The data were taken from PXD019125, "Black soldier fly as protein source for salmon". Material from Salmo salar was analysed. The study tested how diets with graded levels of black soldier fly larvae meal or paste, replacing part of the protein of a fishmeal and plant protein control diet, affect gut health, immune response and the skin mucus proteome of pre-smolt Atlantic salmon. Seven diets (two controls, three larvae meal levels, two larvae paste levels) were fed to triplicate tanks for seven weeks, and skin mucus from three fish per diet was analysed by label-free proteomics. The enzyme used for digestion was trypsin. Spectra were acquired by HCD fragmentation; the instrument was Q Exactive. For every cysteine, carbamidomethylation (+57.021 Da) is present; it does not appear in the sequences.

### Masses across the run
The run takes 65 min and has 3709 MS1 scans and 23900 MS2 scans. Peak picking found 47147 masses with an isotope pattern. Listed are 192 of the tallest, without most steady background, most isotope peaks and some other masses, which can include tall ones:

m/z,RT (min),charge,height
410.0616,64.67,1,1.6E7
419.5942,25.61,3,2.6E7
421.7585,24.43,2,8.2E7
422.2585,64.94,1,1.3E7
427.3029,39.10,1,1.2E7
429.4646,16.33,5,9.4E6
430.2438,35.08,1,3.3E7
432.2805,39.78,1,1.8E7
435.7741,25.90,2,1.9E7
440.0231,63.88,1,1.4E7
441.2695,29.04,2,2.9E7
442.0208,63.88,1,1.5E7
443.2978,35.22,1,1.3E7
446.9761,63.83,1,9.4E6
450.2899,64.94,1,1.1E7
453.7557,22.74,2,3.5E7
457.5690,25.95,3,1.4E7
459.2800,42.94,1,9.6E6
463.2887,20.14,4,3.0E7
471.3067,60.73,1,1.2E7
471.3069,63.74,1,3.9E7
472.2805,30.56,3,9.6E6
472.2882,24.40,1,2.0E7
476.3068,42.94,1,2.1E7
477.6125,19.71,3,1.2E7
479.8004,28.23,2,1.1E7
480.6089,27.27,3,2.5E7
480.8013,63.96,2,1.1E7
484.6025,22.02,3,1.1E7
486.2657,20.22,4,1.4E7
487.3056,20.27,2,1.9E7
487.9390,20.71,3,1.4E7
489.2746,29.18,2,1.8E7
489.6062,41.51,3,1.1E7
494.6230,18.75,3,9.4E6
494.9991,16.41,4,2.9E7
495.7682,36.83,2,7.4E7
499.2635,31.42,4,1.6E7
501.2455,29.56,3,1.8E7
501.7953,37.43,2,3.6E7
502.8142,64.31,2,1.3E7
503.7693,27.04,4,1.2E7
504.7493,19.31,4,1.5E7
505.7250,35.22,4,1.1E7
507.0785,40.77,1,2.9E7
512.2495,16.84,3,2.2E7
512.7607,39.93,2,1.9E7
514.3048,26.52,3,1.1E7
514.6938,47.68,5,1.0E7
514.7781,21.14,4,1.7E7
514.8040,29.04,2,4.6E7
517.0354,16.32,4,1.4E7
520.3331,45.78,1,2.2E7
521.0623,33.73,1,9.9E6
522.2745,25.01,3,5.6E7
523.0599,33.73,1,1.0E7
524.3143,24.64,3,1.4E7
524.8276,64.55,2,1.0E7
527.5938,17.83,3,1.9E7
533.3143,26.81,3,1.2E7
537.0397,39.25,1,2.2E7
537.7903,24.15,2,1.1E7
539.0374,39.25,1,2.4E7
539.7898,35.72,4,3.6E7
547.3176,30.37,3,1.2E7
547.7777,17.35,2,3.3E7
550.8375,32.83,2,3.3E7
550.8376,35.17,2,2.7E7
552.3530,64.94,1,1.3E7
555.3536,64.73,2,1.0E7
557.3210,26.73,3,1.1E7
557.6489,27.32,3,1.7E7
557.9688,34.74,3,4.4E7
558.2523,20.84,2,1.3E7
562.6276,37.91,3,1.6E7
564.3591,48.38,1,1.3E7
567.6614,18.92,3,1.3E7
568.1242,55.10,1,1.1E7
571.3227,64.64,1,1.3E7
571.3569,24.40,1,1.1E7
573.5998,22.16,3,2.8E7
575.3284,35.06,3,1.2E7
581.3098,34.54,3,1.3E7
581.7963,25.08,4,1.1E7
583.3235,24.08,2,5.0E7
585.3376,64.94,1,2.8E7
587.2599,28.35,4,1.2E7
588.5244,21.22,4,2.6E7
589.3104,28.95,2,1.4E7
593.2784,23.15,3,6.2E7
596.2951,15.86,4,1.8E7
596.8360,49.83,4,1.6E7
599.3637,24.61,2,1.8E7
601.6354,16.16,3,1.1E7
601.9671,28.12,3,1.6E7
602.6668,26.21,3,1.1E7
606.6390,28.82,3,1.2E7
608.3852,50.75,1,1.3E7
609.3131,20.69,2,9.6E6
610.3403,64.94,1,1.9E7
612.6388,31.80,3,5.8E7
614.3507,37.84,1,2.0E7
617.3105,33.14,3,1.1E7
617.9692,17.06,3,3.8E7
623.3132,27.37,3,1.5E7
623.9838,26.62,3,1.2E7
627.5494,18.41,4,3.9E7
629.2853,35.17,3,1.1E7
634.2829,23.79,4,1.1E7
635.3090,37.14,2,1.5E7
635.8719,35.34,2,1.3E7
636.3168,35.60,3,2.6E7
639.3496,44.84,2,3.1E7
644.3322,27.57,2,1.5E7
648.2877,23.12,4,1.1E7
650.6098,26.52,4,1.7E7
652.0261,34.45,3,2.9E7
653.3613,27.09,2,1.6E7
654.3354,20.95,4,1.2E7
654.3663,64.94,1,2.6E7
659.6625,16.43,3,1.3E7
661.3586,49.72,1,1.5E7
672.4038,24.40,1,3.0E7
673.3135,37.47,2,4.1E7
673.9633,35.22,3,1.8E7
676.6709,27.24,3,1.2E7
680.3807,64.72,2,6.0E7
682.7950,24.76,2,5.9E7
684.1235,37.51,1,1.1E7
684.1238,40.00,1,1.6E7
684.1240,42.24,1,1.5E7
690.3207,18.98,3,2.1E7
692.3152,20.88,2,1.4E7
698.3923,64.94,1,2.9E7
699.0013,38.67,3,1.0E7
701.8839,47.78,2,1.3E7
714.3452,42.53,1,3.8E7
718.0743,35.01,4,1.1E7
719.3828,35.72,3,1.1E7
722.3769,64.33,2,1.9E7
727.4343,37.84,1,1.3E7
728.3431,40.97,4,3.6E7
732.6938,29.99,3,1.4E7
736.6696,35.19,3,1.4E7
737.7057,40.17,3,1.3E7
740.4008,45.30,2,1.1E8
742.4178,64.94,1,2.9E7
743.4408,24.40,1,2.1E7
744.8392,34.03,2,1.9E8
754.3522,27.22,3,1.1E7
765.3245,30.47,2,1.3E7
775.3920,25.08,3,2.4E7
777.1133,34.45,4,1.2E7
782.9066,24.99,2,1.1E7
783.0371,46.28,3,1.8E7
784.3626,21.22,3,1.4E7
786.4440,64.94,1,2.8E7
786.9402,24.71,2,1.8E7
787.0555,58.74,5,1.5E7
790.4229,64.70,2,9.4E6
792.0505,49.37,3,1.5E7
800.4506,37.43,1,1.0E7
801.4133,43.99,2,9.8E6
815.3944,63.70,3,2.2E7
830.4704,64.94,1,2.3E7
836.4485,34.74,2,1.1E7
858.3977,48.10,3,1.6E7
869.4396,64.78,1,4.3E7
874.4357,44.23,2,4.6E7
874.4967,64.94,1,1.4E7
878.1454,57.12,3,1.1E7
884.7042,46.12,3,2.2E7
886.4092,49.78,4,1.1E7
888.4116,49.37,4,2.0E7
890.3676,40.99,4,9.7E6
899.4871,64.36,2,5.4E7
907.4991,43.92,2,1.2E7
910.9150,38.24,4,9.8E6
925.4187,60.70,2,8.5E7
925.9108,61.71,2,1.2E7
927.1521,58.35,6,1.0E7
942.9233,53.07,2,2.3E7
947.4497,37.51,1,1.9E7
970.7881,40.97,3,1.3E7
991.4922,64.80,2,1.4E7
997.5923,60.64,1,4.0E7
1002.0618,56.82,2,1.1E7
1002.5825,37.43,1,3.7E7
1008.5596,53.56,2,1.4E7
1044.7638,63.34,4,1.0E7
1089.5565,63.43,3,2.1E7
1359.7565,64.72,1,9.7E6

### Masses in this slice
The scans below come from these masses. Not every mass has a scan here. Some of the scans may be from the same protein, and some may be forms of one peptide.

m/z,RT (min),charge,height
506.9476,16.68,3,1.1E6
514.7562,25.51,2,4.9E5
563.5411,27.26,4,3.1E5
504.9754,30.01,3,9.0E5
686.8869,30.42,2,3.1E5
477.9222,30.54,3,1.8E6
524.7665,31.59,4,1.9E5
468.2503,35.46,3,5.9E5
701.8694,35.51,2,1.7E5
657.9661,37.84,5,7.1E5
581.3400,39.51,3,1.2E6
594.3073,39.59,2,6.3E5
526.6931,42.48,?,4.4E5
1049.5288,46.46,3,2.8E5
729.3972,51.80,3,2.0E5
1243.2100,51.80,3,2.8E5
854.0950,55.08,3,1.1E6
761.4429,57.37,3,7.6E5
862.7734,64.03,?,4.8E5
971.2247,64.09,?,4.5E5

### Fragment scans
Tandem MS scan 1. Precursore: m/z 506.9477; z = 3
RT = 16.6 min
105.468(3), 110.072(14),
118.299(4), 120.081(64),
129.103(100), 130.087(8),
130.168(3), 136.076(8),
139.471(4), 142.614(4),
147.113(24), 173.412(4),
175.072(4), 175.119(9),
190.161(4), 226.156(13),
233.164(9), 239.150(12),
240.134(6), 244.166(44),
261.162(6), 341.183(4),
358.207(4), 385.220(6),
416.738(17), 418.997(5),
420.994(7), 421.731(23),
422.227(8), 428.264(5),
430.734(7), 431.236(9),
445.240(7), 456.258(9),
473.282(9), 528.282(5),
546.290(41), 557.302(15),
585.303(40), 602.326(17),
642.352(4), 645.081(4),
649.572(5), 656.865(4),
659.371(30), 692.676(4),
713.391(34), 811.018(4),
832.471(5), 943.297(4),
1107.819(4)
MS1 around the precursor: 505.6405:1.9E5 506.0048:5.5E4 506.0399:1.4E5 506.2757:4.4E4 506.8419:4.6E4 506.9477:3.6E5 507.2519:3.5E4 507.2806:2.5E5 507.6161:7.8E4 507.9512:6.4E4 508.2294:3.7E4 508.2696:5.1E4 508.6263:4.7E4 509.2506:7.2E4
Rank 1: VREAEKFLTSNPK
How sure: 0.99
Peak identities: 120.081 -> imm(F), 129.103 -> y1-H2O, 130.087 -> y1-NH3, 147.113 -> y1, 226.156 -> y2-H2O, 233.164 -> internal FL-CO, 239.150 -> b2-NH3, 244.166 -> y2, 261.162 -> internal FL, 341.183 -> y3-NH3, 358.207 -> y3, 385.220 -> b3, 421.731 -> b7-H2O^2, 422.227 -> b7-NH3^2, 428.264 -> a4, 430.734 -> b7^2, 445.240 -> y4, 456.258 -> b4, 528.282 -> y5-H2O, 546.290 -> y5, 557.302 -> a5, 585.303 -> b5, 642.352 -> y6-NH3, 659.371 -> y6, 713.391 -> b6

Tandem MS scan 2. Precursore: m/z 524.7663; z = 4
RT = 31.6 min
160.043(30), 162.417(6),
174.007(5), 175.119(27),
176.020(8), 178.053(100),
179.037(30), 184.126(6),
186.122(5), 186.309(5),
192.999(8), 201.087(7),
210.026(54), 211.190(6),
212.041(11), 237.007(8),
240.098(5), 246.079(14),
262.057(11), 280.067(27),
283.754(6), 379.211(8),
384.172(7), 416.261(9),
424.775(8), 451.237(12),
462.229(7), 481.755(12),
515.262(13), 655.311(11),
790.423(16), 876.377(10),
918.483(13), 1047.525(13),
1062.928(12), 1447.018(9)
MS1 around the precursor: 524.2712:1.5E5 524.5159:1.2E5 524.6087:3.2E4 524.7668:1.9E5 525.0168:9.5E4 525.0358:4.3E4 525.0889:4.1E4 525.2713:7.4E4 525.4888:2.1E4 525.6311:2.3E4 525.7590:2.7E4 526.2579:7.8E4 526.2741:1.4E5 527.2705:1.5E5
Rank 1: LQHPQAEMIEQDMKQLR via the M+1 peak
How sure: 0.90
Peak identities: 175.119 -> y1, 379.211 -> b3, 416.261 -> y3, 515.262 -> y8-H2O^2, 790.423 -> y6, 918.483 -> y7, 1047.525 -> y8

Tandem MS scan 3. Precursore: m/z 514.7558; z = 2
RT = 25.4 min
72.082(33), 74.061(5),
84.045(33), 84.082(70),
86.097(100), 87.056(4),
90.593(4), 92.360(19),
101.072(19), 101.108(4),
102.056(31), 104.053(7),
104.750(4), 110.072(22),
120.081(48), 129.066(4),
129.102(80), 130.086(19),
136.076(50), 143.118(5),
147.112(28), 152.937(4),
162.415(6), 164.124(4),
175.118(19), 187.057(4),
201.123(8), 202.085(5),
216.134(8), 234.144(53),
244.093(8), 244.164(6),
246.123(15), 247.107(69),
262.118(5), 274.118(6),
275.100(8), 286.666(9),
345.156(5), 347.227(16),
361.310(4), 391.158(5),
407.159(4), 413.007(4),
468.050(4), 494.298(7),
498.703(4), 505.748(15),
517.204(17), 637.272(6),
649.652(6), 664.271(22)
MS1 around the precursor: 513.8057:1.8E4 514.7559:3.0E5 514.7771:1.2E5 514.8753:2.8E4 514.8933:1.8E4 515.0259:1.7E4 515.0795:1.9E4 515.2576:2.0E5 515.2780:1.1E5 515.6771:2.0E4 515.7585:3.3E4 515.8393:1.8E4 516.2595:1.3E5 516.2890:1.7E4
Rank 1: QYENFISK
How sure: 0.95
Peak identities: 84.045 -> imm(E-H2O), 84.082 -> imm(K-NH3), 86.097 -> imm(L/I), 87.056 -> imm(N), 101.072 -> a1, 101.108 -> imm(K), 102.056 -> imm(E), 120.081 -> imm(F), 129.102 -> y1-H2O, 130.086 -> y1-NH3, 136.076 -> imm(Y), 147.112 -> y1, 201.123 -> internal IS, 216.134 -> y2-H2O, 234.144 -> y2, 244.093 -> internal EN, 262.118 -> internal NF, 274.118 -> b2-H2O, 275.100 -> b2-NH3, 347.227 -> y3, 391.158 -> internal ENF, 407.159 -> internal YEN, 494.298 -> y4, 505.748 -> prec-H2O^2, 517.204 -> b4-H2O, 664.271 -> b5-H2O

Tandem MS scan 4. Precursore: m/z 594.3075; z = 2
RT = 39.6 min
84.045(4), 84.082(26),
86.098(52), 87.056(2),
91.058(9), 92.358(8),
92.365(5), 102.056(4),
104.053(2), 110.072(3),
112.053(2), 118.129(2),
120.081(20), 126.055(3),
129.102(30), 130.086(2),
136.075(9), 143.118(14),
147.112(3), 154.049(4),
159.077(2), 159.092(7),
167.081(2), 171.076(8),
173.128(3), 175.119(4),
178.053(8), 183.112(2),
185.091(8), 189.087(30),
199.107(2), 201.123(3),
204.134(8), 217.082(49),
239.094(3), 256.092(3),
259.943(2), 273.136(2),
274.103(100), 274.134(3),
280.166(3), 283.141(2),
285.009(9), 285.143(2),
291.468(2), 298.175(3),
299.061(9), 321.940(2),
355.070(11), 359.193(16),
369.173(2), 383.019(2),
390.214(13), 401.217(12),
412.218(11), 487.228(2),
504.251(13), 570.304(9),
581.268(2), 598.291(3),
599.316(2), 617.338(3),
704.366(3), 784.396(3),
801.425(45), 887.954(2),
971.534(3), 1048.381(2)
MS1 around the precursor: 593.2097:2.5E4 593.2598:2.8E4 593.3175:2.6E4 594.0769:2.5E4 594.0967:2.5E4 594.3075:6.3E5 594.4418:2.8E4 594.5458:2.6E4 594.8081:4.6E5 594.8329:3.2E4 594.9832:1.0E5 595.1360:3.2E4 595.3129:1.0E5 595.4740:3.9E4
Rank 1: SEGLPSINWGK
How sure: 0.99
Peak identities: 84.045 -> imm(E-H2O), 84.082 -> imm(K-NH3), 86.098 -> imm(L/I), 87.056 -> imm(N), 102.056 -> imm(E), 129.102 -> y1-H2O, 130.086 -> y1-NH3, 147.112 -> y1, 159.092 -> imm(W), 167.081 -> internal PS-H2O, 173.128 -> internal SI-CO, 183.112 -> internal SI-H2O, 185.091 -> internal PS, 189.087 -> a2, 201.123 -> internal SI, 204.134 -> y2, 217.082 -> b2, 256.092 -> b3-H2O, 274.103 -> b3, 280.166 -> internal LPS-H2O, 298.175 -> internal LPS, 369.173 -> b4-H2O, 390.214 -> y3, 401.217 -> y7^2, 412.218 -> internal PSIN, 487.228 -> y4-NH3, 504.251 -> y4, 617.338 -> y5, 704.366 -> y6, 784.396 -> y7-NH3, 801.425 -> y7, 971.534 -> y9

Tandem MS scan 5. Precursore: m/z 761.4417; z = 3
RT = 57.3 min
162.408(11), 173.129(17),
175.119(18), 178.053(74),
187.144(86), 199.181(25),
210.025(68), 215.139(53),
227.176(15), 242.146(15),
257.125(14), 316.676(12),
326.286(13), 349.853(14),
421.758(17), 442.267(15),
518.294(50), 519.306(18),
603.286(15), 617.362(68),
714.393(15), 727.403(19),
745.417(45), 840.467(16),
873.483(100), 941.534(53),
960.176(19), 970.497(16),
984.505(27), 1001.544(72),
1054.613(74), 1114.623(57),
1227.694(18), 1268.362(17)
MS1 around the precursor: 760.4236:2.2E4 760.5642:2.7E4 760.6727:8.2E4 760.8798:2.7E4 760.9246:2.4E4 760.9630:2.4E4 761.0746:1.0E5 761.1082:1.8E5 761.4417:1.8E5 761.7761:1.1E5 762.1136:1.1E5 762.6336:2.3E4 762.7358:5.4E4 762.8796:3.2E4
Rank 1: TLLEKELNILLQQQVTLER via the M+1 peak
How sure: 0.99
Peak identities: 175.119 -> y1, 187.144 -> a2, 199.181 -> internal LL-CO, 215.139 -> b2, 227.176 -> internal LL, 257.125 -> internal QQ, 442.267 -> internal QVTL, 518.294 -> y4, 519.306 -> b9-NH3^2, 617.362 -> y5, 714.393 -> b6, 727.403 -> y6-H2O, 745.417 -> y6, 840.467 -> y14-NH3^2, 873.483 -> y7, 941.534 -> b8, 984.505 -> y8-NH3, 1001.544 -> y8, 1054.613 -> b9, 1114.623 -> y9, 1227.694 -> y10

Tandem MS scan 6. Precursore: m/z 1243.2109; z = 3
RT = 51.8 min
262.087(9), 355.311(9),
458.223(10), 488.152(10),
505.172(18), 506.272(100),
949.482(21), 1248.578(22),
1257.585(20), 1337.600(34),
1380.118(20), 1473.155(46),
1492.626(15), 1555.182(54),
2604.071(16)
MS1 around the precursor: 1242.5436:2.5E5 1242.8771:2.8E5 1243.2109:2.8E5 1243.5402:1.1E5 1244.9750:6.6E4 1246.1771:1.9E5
Rank 1: CTNELYWMDQQAGERIN[Deamidated]YDWSDTNLDYPAR via the M+2 peak
How sure: 0.25
Could also be: CTNELYWMDQQAGERINYDWSDTNLDYPAR via the M+3 peak, 0.25; CTNELYWMDQ[Deamidated]QAGERINYDWSDTNLDYPAR via the M+2 peak, 0.05; CTNELYWMDQQ[Deamidated]AGERINYDWSDTNLDYPAR via the M+2 peak, 0.05
A deamidated peptide is hard to tell from a heavier isotope of the unmodified one.
Peak identities for the leading candidate: 262.087 -> b2, 458.223 -> internal TNEL, 488.152 -> b4-NH3, 505.172 -> b4, 506.272 -> y4, 949.482 -> y8, 1248.578 -> y21-NH3^2, 1337.600 -> y11, 1380.118 -> y23^2, 1473.155 -> y24^2

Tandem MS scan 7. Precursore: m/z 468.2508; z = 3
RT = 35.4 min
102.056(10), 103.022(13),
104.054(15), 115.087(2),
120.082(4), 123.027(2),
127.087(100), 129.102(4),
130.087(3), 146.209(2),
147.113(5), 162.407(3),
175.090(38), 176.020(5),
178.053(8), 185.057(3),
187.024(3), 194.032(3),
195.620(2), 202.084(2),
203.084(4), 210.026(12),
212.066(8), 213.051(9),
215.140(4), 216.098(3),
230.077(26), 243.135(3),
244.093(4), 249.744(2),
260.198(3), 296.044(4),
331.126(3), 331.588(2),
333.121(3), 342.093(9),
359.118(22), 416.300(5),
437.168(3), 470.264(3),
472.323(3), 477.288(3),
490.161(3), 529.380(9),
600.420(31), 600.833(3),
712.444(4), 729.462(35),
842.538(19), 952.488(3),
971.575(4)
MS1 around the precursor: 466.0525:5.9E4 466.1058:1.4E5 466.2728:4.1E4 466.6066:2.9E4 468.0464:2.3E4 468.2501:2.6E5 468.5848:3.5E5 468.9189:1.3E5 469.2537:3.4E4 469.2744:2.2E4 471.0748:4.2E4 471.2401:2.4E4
Rank 1: AMDNELEALRLK
How sure: 0.99
Peak identities: 102.056 -> imm(E), 104.054 -> imm(M), 129.102 -> y1-H2O, 130.087 -> y1-NH3, 147.113 -> y1, 175.090 -> a2, 203.084 -> b2, 260.198 -> y2, 359.118 -> internal DNE, 416.300 -> y3, 477.288 -> y8-H2O^2, 490.161 -> internal MDNE, 529.380 -> y4, 600.420 -> y5, 600.833 -> y10^2, 712.444 -> y6-NH3, 729.462 -> y6, 842.538 -> y7, 971.575 -> y8

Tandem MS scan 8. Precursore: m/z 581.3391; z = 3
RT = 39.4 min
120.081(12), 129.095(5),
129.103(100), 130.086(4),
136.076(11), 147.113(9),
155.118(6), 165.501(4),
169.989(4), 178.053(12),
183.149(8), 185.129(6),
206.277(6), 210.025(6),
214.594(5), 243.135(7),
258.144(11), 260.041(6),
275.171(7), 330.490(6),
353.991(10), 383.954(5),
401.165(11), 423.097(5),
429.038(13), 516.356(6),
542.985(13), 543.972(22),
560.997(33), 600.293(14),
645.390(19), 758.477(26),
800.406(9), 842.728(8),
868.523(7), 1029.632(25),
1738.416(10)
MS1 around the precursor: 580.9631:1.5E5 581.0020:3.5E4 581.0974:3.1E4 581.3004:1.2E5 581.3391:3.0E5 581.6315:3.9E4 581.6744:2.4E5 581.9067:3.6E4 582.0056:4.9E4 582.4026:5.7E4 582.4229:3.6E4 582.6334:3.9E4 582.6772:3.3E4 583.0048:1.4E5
Rank 1: KAPSSELSALIEKLQK
How sure: 0.99
Peak identities: 129.103 -> y1-H2O, 130.086 -> y1-NH3, 147.113 -> y1, 258.144 -> y2-NH3, 275.171 -> y2, 401.165 -> internal PSSE, 516.356 -> y4, 600.293 -> b6, 645.390 -> y5, 758.477 -> y6, 800.406 -> b8, 1029.632 -> y9

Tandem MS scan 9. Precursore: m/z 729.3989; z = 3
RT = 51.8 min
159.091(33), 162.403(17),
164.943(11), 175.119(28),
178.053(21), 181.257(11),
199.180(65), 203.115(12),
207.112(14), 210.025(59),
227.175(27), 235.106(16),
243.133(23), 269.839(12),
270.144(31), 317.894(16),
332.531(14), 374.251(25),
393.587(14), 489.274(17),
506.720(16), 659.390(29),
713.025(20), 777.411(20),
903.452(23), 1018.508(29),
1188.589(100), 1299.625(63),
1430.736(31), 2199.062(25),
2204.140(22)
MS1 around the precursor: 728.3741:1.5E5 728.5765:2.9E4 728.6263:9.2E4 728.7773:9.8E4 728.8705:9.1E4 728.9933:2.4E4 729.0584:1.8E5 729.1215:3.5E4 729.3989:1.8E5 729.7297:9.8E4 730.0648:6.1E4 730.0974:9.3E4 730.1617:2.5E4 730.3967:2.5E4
Rank 1: ILSSLELLQGLDEDAVDAKR via the M+1 peak
How sure: 0.90
Peak identities: 175.119 -> y1, 199.180 -> a2, 227.175 -> b2, 243.133 -> internal LE, 374.251 -> y3, 489.274 -> y4, 659.390 -> y6, 903.452 -> y8, 1188.589 -> y11, 1299.625 -> y12-NH3

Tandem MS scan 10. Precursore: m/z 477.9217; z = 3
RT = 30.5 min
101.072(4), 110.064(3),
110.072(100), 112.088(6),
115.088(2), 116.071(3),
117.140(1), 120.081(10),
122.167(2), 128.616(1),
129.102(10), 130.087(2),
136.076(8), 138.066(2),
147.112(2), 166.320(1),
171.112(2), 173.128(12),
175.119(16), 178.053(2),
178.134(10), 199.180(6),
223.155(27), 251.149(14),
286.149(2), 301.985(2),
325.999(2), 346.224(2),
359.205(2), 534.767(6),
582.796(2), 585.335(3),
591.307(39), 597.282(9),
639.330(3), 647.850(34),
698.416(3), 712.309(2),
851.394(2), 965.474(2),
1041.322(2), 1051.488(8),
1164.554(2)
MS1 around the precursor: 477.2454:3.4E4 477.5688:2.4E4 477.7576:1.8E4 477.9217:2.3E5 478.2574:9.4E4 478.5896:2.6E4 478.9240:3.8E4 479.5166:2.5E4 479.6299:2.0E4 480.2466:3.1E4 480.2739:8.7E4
Rank 1: HLLSLRDYMQR
How sure: 0.99
Peak identities: 101.072 -> imm(Q), 110.072 -> imm(H), 112.088 -> imm(R-NH3), 136.076 -> imm(Y), 175.119 -> y1, 223.155 -> a2, 251.149 -> b2, 286.149 -> y2-NH3, 346.224 -> b3-H2O, 534.767 -> y8^2, 582.796 -> y9-NH3^2, 591.307 -> y9^2, 597.282 -> y4, 639.330 -> y10-NH3^2, 647.850 -> y10^2, 712.309 -> y5

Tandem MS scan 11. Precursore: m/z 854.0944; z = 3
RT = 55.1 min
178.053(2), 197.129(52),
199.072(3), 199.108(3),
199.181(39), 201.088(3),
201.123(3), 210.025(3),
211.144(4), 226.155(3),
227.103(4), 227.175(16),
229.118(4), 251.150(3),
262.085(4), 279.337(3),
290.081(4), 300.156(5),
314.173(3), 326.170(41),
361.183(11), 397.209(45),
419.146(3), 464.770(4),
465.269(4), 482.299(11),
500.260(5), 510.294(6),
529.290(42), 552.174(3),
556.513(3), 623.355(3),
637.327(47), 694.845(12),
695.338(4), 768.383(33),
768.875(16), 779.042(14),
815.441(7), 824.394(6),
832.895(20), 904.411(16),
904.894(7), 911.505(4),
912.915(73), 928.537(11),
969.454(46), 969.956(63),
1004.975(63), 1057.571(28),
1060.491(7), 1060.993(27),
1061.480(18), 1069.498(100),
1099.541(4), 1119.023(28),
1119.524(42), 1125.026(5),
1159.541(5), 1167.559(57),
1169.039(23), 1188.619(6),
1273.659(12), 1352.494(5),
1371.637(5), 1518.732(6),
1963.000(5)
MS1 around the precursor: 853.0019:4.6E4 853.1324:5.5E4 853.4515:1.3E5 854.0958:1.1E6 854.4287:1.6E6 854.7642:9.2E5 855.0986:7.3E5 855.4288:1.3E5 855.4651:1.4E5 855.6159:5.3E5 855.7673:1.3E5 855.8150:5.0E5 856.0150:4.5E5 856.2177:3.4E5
Rank 1: LLPVEALCEFDTDEGQILRGER
How sure: 0.99
Peak identities: 197.129 -> internal PV, 199.181 -> a2, 201.088 -> internal EA, 201.123 -> internal VE-CO, 211.144 -> internal LP, 227.175 -> b2, 229.118 -> internal VE, 262.085 -> internal CE-CO, 290.081 -> internal CE, 300.156 -> internal VEA, 314.173 -> internal EAL, 326.170 -> internal PVE, 361.183 -> y3, 397.209 -> internal PVEA, 464.770 -> y8^2, 465.269 -> y8^2+i, 500.260 -> y4-NH3, 510.294 -> internal PVEAL, 529.290 -> y9^2, 552.174 -> internal CEFD, 637.327 -> y11^2, 694.845 -> y12^2, 768.383 -> y13^2, 824.394 -> y14-NH3^2, 832.895 -> y14^2, 904.411 -> y15-NH3^2, 911.505 -> y8-NH3, 912.915 -> y15^2, 928.537 -> y8, 969.454 -> y16^2, 969.956 -> y16^2+i, 1004.975 -> y17^2, 1057.571 -> y9, 1060.491 -> y18-H2O^2, 1060.993 -> y18-NH3^2, 1069.498 -> y18^2, 1119.023 -> y19^2, 1119.524 -> y19^2+i, 1167.559 -> y20^2, 1273.659 -> y11, 1371.637 -> y12-NH3, 1518.732 -> y13-NH3

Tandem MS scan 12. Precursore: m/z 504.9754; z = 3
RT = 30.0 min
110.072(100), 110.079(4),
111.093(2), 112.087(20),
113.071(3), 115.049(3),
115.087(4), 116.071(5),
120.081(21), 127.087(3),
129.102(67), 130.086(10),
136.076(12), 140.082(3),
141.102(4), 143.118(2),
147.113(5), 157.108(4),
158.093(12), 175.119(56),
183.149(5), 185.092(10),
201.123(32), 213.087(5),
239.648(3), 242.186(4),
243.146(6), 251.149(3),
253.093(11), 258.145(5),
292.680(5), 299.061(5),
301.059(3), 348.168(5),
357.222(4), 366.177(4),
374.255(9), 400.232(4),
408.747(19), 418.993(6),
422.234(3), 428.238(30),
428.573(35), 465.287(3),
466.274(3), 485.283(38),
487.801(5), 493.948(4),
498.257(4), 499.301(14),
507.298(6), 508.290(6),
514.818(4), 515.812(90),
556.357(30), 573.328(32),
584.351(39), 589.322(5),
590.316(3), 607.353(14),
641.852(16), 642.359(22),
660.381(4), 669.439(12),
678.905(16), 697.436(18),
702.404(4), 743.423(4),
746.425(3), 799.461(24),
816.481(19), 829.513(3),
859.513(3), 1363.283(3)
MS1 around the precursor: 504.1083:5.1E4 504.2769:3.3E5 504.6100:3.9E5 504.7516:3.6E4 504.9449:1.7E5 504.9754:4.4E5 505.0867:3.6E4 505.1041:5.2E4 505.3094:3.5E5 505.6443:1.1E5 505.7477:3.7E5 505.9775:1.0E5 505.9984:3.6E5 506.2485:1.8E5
Rank 1: RSLQVLPLQFRR
How sure: 0.99
Peak identities: 112.087 -> imm(R-NH3), 120.081 -> imm(F), 157.108 -> y1-H2O, 158.093 -> y1-NH3, 175.119 -> y1, 239.648 -> y3^2, 243.146 -> b4^2, 292.680 -> b5^2, 357.222 -> b3, 400.232 -> y6-NH3^2, 408.747 -> y6^2, 465.287 -> y7^2, 485.283 -> b4, 499.301 -> prec-NH3^3, 514.818 -> y8^2, 556.357 -> a5, 584.351 -> b5, 589.322 -> y4-NH3, 669.439 -> a6, 678.905 -> y11^2, 697.436 -> b6, 702.404 -> y5-NH3, 799.461 -> y6-NH3, 816.481 -> y6

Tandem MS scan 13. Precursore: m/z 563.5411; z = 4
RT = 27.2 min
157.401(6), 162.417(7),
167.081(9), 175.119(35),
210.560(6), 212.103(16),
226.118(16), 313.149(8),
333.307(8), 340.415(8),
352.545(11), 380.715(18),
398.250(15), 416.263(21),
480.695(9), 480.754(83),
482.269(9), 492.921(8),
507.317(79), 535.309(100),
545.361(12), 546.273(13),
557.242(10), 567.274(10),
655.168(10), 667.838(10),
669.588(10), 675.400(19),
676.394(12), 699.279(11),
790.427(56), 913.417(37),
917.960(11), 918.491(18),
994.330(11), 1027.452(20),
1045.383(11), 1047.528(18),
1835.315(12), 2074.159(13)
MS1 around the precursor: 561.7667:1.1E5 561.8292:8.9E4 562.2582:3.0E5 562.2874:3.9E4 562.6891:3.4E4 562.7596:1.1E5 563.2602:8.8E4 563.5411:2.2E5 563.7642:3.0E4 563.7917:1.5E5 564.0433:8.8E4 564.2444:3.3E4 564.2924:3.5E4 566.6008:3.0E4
Rank 1: RLQHPQAEMIEQDMKQLR
How sure: 0.99
Peak identities: 175.119 -> y1, 226.118 -> internal PQ, 380.715 -> b6^2, 398.250 -> b3, 416.263 -> y3, 480.754 -> b8^2, 507.317 -> a4, 535.309 -> b4, 546.273 -> b9^2, 557.242 -> internal PQAEM, 675.400 -> y5, 790.427 -> y6, 918.491 -> y7, 1047.528 -> y8

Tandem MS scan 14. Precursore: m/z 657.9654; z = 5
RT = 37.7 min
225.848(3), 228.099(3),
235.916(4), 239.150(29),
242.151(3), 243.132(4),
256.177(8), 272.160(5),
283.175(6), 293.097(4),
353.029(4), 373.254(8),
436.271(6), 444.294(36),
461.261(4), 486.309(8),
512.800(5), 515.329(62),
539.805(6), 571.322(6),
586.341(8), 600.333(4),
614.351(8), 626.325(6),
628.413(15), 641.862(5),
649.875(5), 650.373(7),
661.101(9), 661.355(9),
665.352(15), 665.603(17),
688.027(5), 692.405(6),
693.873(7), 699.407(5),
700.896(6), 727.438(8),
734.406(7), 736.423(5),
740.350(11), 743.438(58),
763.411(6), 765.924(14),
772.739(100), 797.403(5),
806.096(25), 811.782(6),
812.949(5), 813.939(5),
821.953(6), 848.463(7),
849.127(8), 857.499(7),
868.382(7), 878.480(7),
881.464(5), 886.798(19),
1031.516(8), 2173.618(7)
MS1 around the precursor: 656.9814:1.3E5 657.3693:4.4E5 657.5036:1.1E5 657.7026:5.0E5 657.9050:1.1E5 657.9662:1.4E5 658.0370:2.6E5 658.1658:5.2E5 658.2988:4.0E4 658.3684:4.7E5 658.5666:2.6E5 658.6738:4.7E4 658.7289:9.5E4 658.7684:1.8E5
Rank 1: VRPPLEQTRPLQDSADRLQDVKDIAAVVR
How sure: 0.90
Peak identities: 239.150 -> b2-NH3, 242.151 -> internal LQ, 243.132 -> internal LE, 256.177 -> b2, 373.254 -> y3, 436.271 -> y8^2, 444.294 -> y4, 461.261 -> b8^2, 515.329 -> y5, 628.413 -> y6, 692.405 -> b6, 699.407 -> b12-H2O^2, 734.406 -> b19^3, 743.438 -> y7, 765.924 -> b13^2, 772.739 -> b20^3, 848.463 -> b22^3, 878.480 -> y16^2, 886.798 -> b23^3

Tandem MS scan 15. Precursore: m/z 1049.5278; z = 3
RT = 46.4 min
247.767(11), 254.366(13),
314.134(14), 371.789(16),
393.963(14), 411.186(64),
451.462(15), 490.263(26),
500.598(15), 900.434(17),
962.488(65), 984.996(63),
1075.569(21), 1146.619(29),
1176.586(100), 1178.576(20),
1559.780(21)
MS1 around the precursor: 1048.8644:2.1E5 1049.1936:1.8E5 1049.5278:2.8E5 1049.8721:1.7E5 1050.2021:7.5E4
Rank 1: KLTAPGACFMVPPTDPESVALSNSLASQQK via the M+2 peak
How sure: 0.60
Peak identities: 314.134 -> internal PTD, 411.186 -> internal PPTD, 490.263 -> y4, 962.488 -> y9, 984.996 -> y19^2, 1075.569 -> y10, 1146.619 -> y11, 1176.586 -> b11

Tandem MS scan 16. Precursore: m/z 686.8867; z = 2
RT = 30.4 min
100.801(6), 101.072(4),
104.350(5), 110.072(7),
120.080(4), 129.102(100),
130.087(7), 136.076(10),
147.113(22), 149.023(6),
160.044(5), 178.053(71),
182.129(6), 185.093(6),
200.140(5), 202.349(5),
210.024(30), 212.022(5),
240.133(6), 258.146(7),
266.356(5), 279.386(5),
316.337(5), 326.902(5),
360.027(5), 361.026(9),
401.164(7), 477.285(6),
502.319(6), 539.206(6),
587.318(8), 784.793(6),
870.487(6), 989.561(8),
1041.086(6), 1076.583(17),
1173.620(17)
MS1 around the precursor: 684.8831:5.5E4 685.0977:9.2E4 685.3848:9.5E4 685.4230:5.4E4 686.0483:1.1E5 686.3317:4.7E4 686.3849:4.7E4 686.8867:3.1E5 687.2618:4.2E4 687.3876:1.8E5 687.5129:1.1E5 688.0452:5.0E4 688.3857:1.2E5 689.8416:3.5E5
Rank 1: KAPSSELSALIEK
How sure: 0.90
Peak identities: 129.102 -> y1-H2O, 130.087 -> y1-NH3, 147.113 -> y1, 182.129 -> b2-H2O, 200.140 -> b2, 258.146 -> y2-H2O, 401.164 -> internal PSSE, 502.319 -> y4, 587.318 -> y11^2, 989.561 -> y9, 1076.583 -> y10, 1173.620 -> y11

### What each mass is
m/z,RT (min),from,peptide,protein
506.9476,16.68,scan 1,VREAEKFLTSNPK,Periplakin isoform X1 (A0ABM3EL59)
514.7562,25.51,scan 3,QYENFISK,Periplakin isoform X1 (A0ABM3EL59)
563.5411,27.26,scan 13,RLQHPQAEMIEQDMKQLR,Periplakin isoform X1 (A0ABM3EL59)
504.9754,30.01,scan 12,RSLQVLPLQFRR,Periplakin isoform X1 (A0ABM3EL59)
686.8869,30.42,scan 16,KAPSSELSALIEK,Periplakin isoform X1 (A0ABM3EL59)
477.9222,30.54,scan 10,HLLSLRDYMQR,Periplakin isoform X1 (A0ABM3EL59)
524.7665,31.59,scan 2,LQHPQAEMIEQDMKQLR via the M+1 peak,Periplakin isoform X1 (A0ABM3EL59)
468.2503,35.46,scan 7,AMDNELEALRLK,a variant or close relative of Periplakin isoform X1 (A0ABM3EL59)
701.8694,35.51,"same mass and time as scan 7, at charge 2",AMDNELEALRLK,a variant or close relative of Periplakin isoform X1 (A0ABM3EL59)
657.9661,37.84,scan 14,VRPPLEQTRPLQDSADRLQDVKDIAAVVR,Periplakin isoform X1 (A0ABM3EL59)
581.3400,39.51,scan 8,KAPSSELSALIEKLQK,Periplakin isoform X1 (A0ABM3EL59)
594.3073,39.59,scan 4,SEGLPSINWGK,Periplakin isoform X1 (A0ABM3EL59)
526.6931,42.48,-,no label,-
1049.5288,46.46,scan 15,KLTAPGACFMVPPTDPESVALSNSLASQQK via the M+2 peak (uncertain),"Periplakin isoform X1 (A0ABM3EL59), if the peptide is right"
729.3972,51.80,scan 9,ILSSLELLQGLDEDAVDAKR via the M+1 peak,Periplakin isoform X1 (A0ABM3EL59)
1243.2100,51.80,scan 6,CTNELYWMDQQAGERIN[Deamidated]YDWSDTNLDYPAR via the M+2 peak (only a guess),"Periplakin isoform X1 (A0ABM3EL59), if the peptide is right"
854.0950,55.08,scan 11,LLPVEALCEFDTDEGQILRGER,Periplakin isoform X1 (A0ABM3EL59)
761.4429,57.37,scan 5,TLLEKELNILLQQQVTLER via the M+1 peak,a variant or close relative of Periplakin isoform X1 (A0ABM3EL59)
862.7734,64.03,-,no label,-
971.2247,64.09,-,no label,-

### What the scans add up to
- Scans 1, 2, 3, 4, 5, 7, 8, 9, 10, 11, 12, 13, 14 and 16: 14 peptides of Periplakin isoform X1 (LOC106596322, A0ABM3EL59) or of its close relatives. Scans 6 and 15 may belong here too.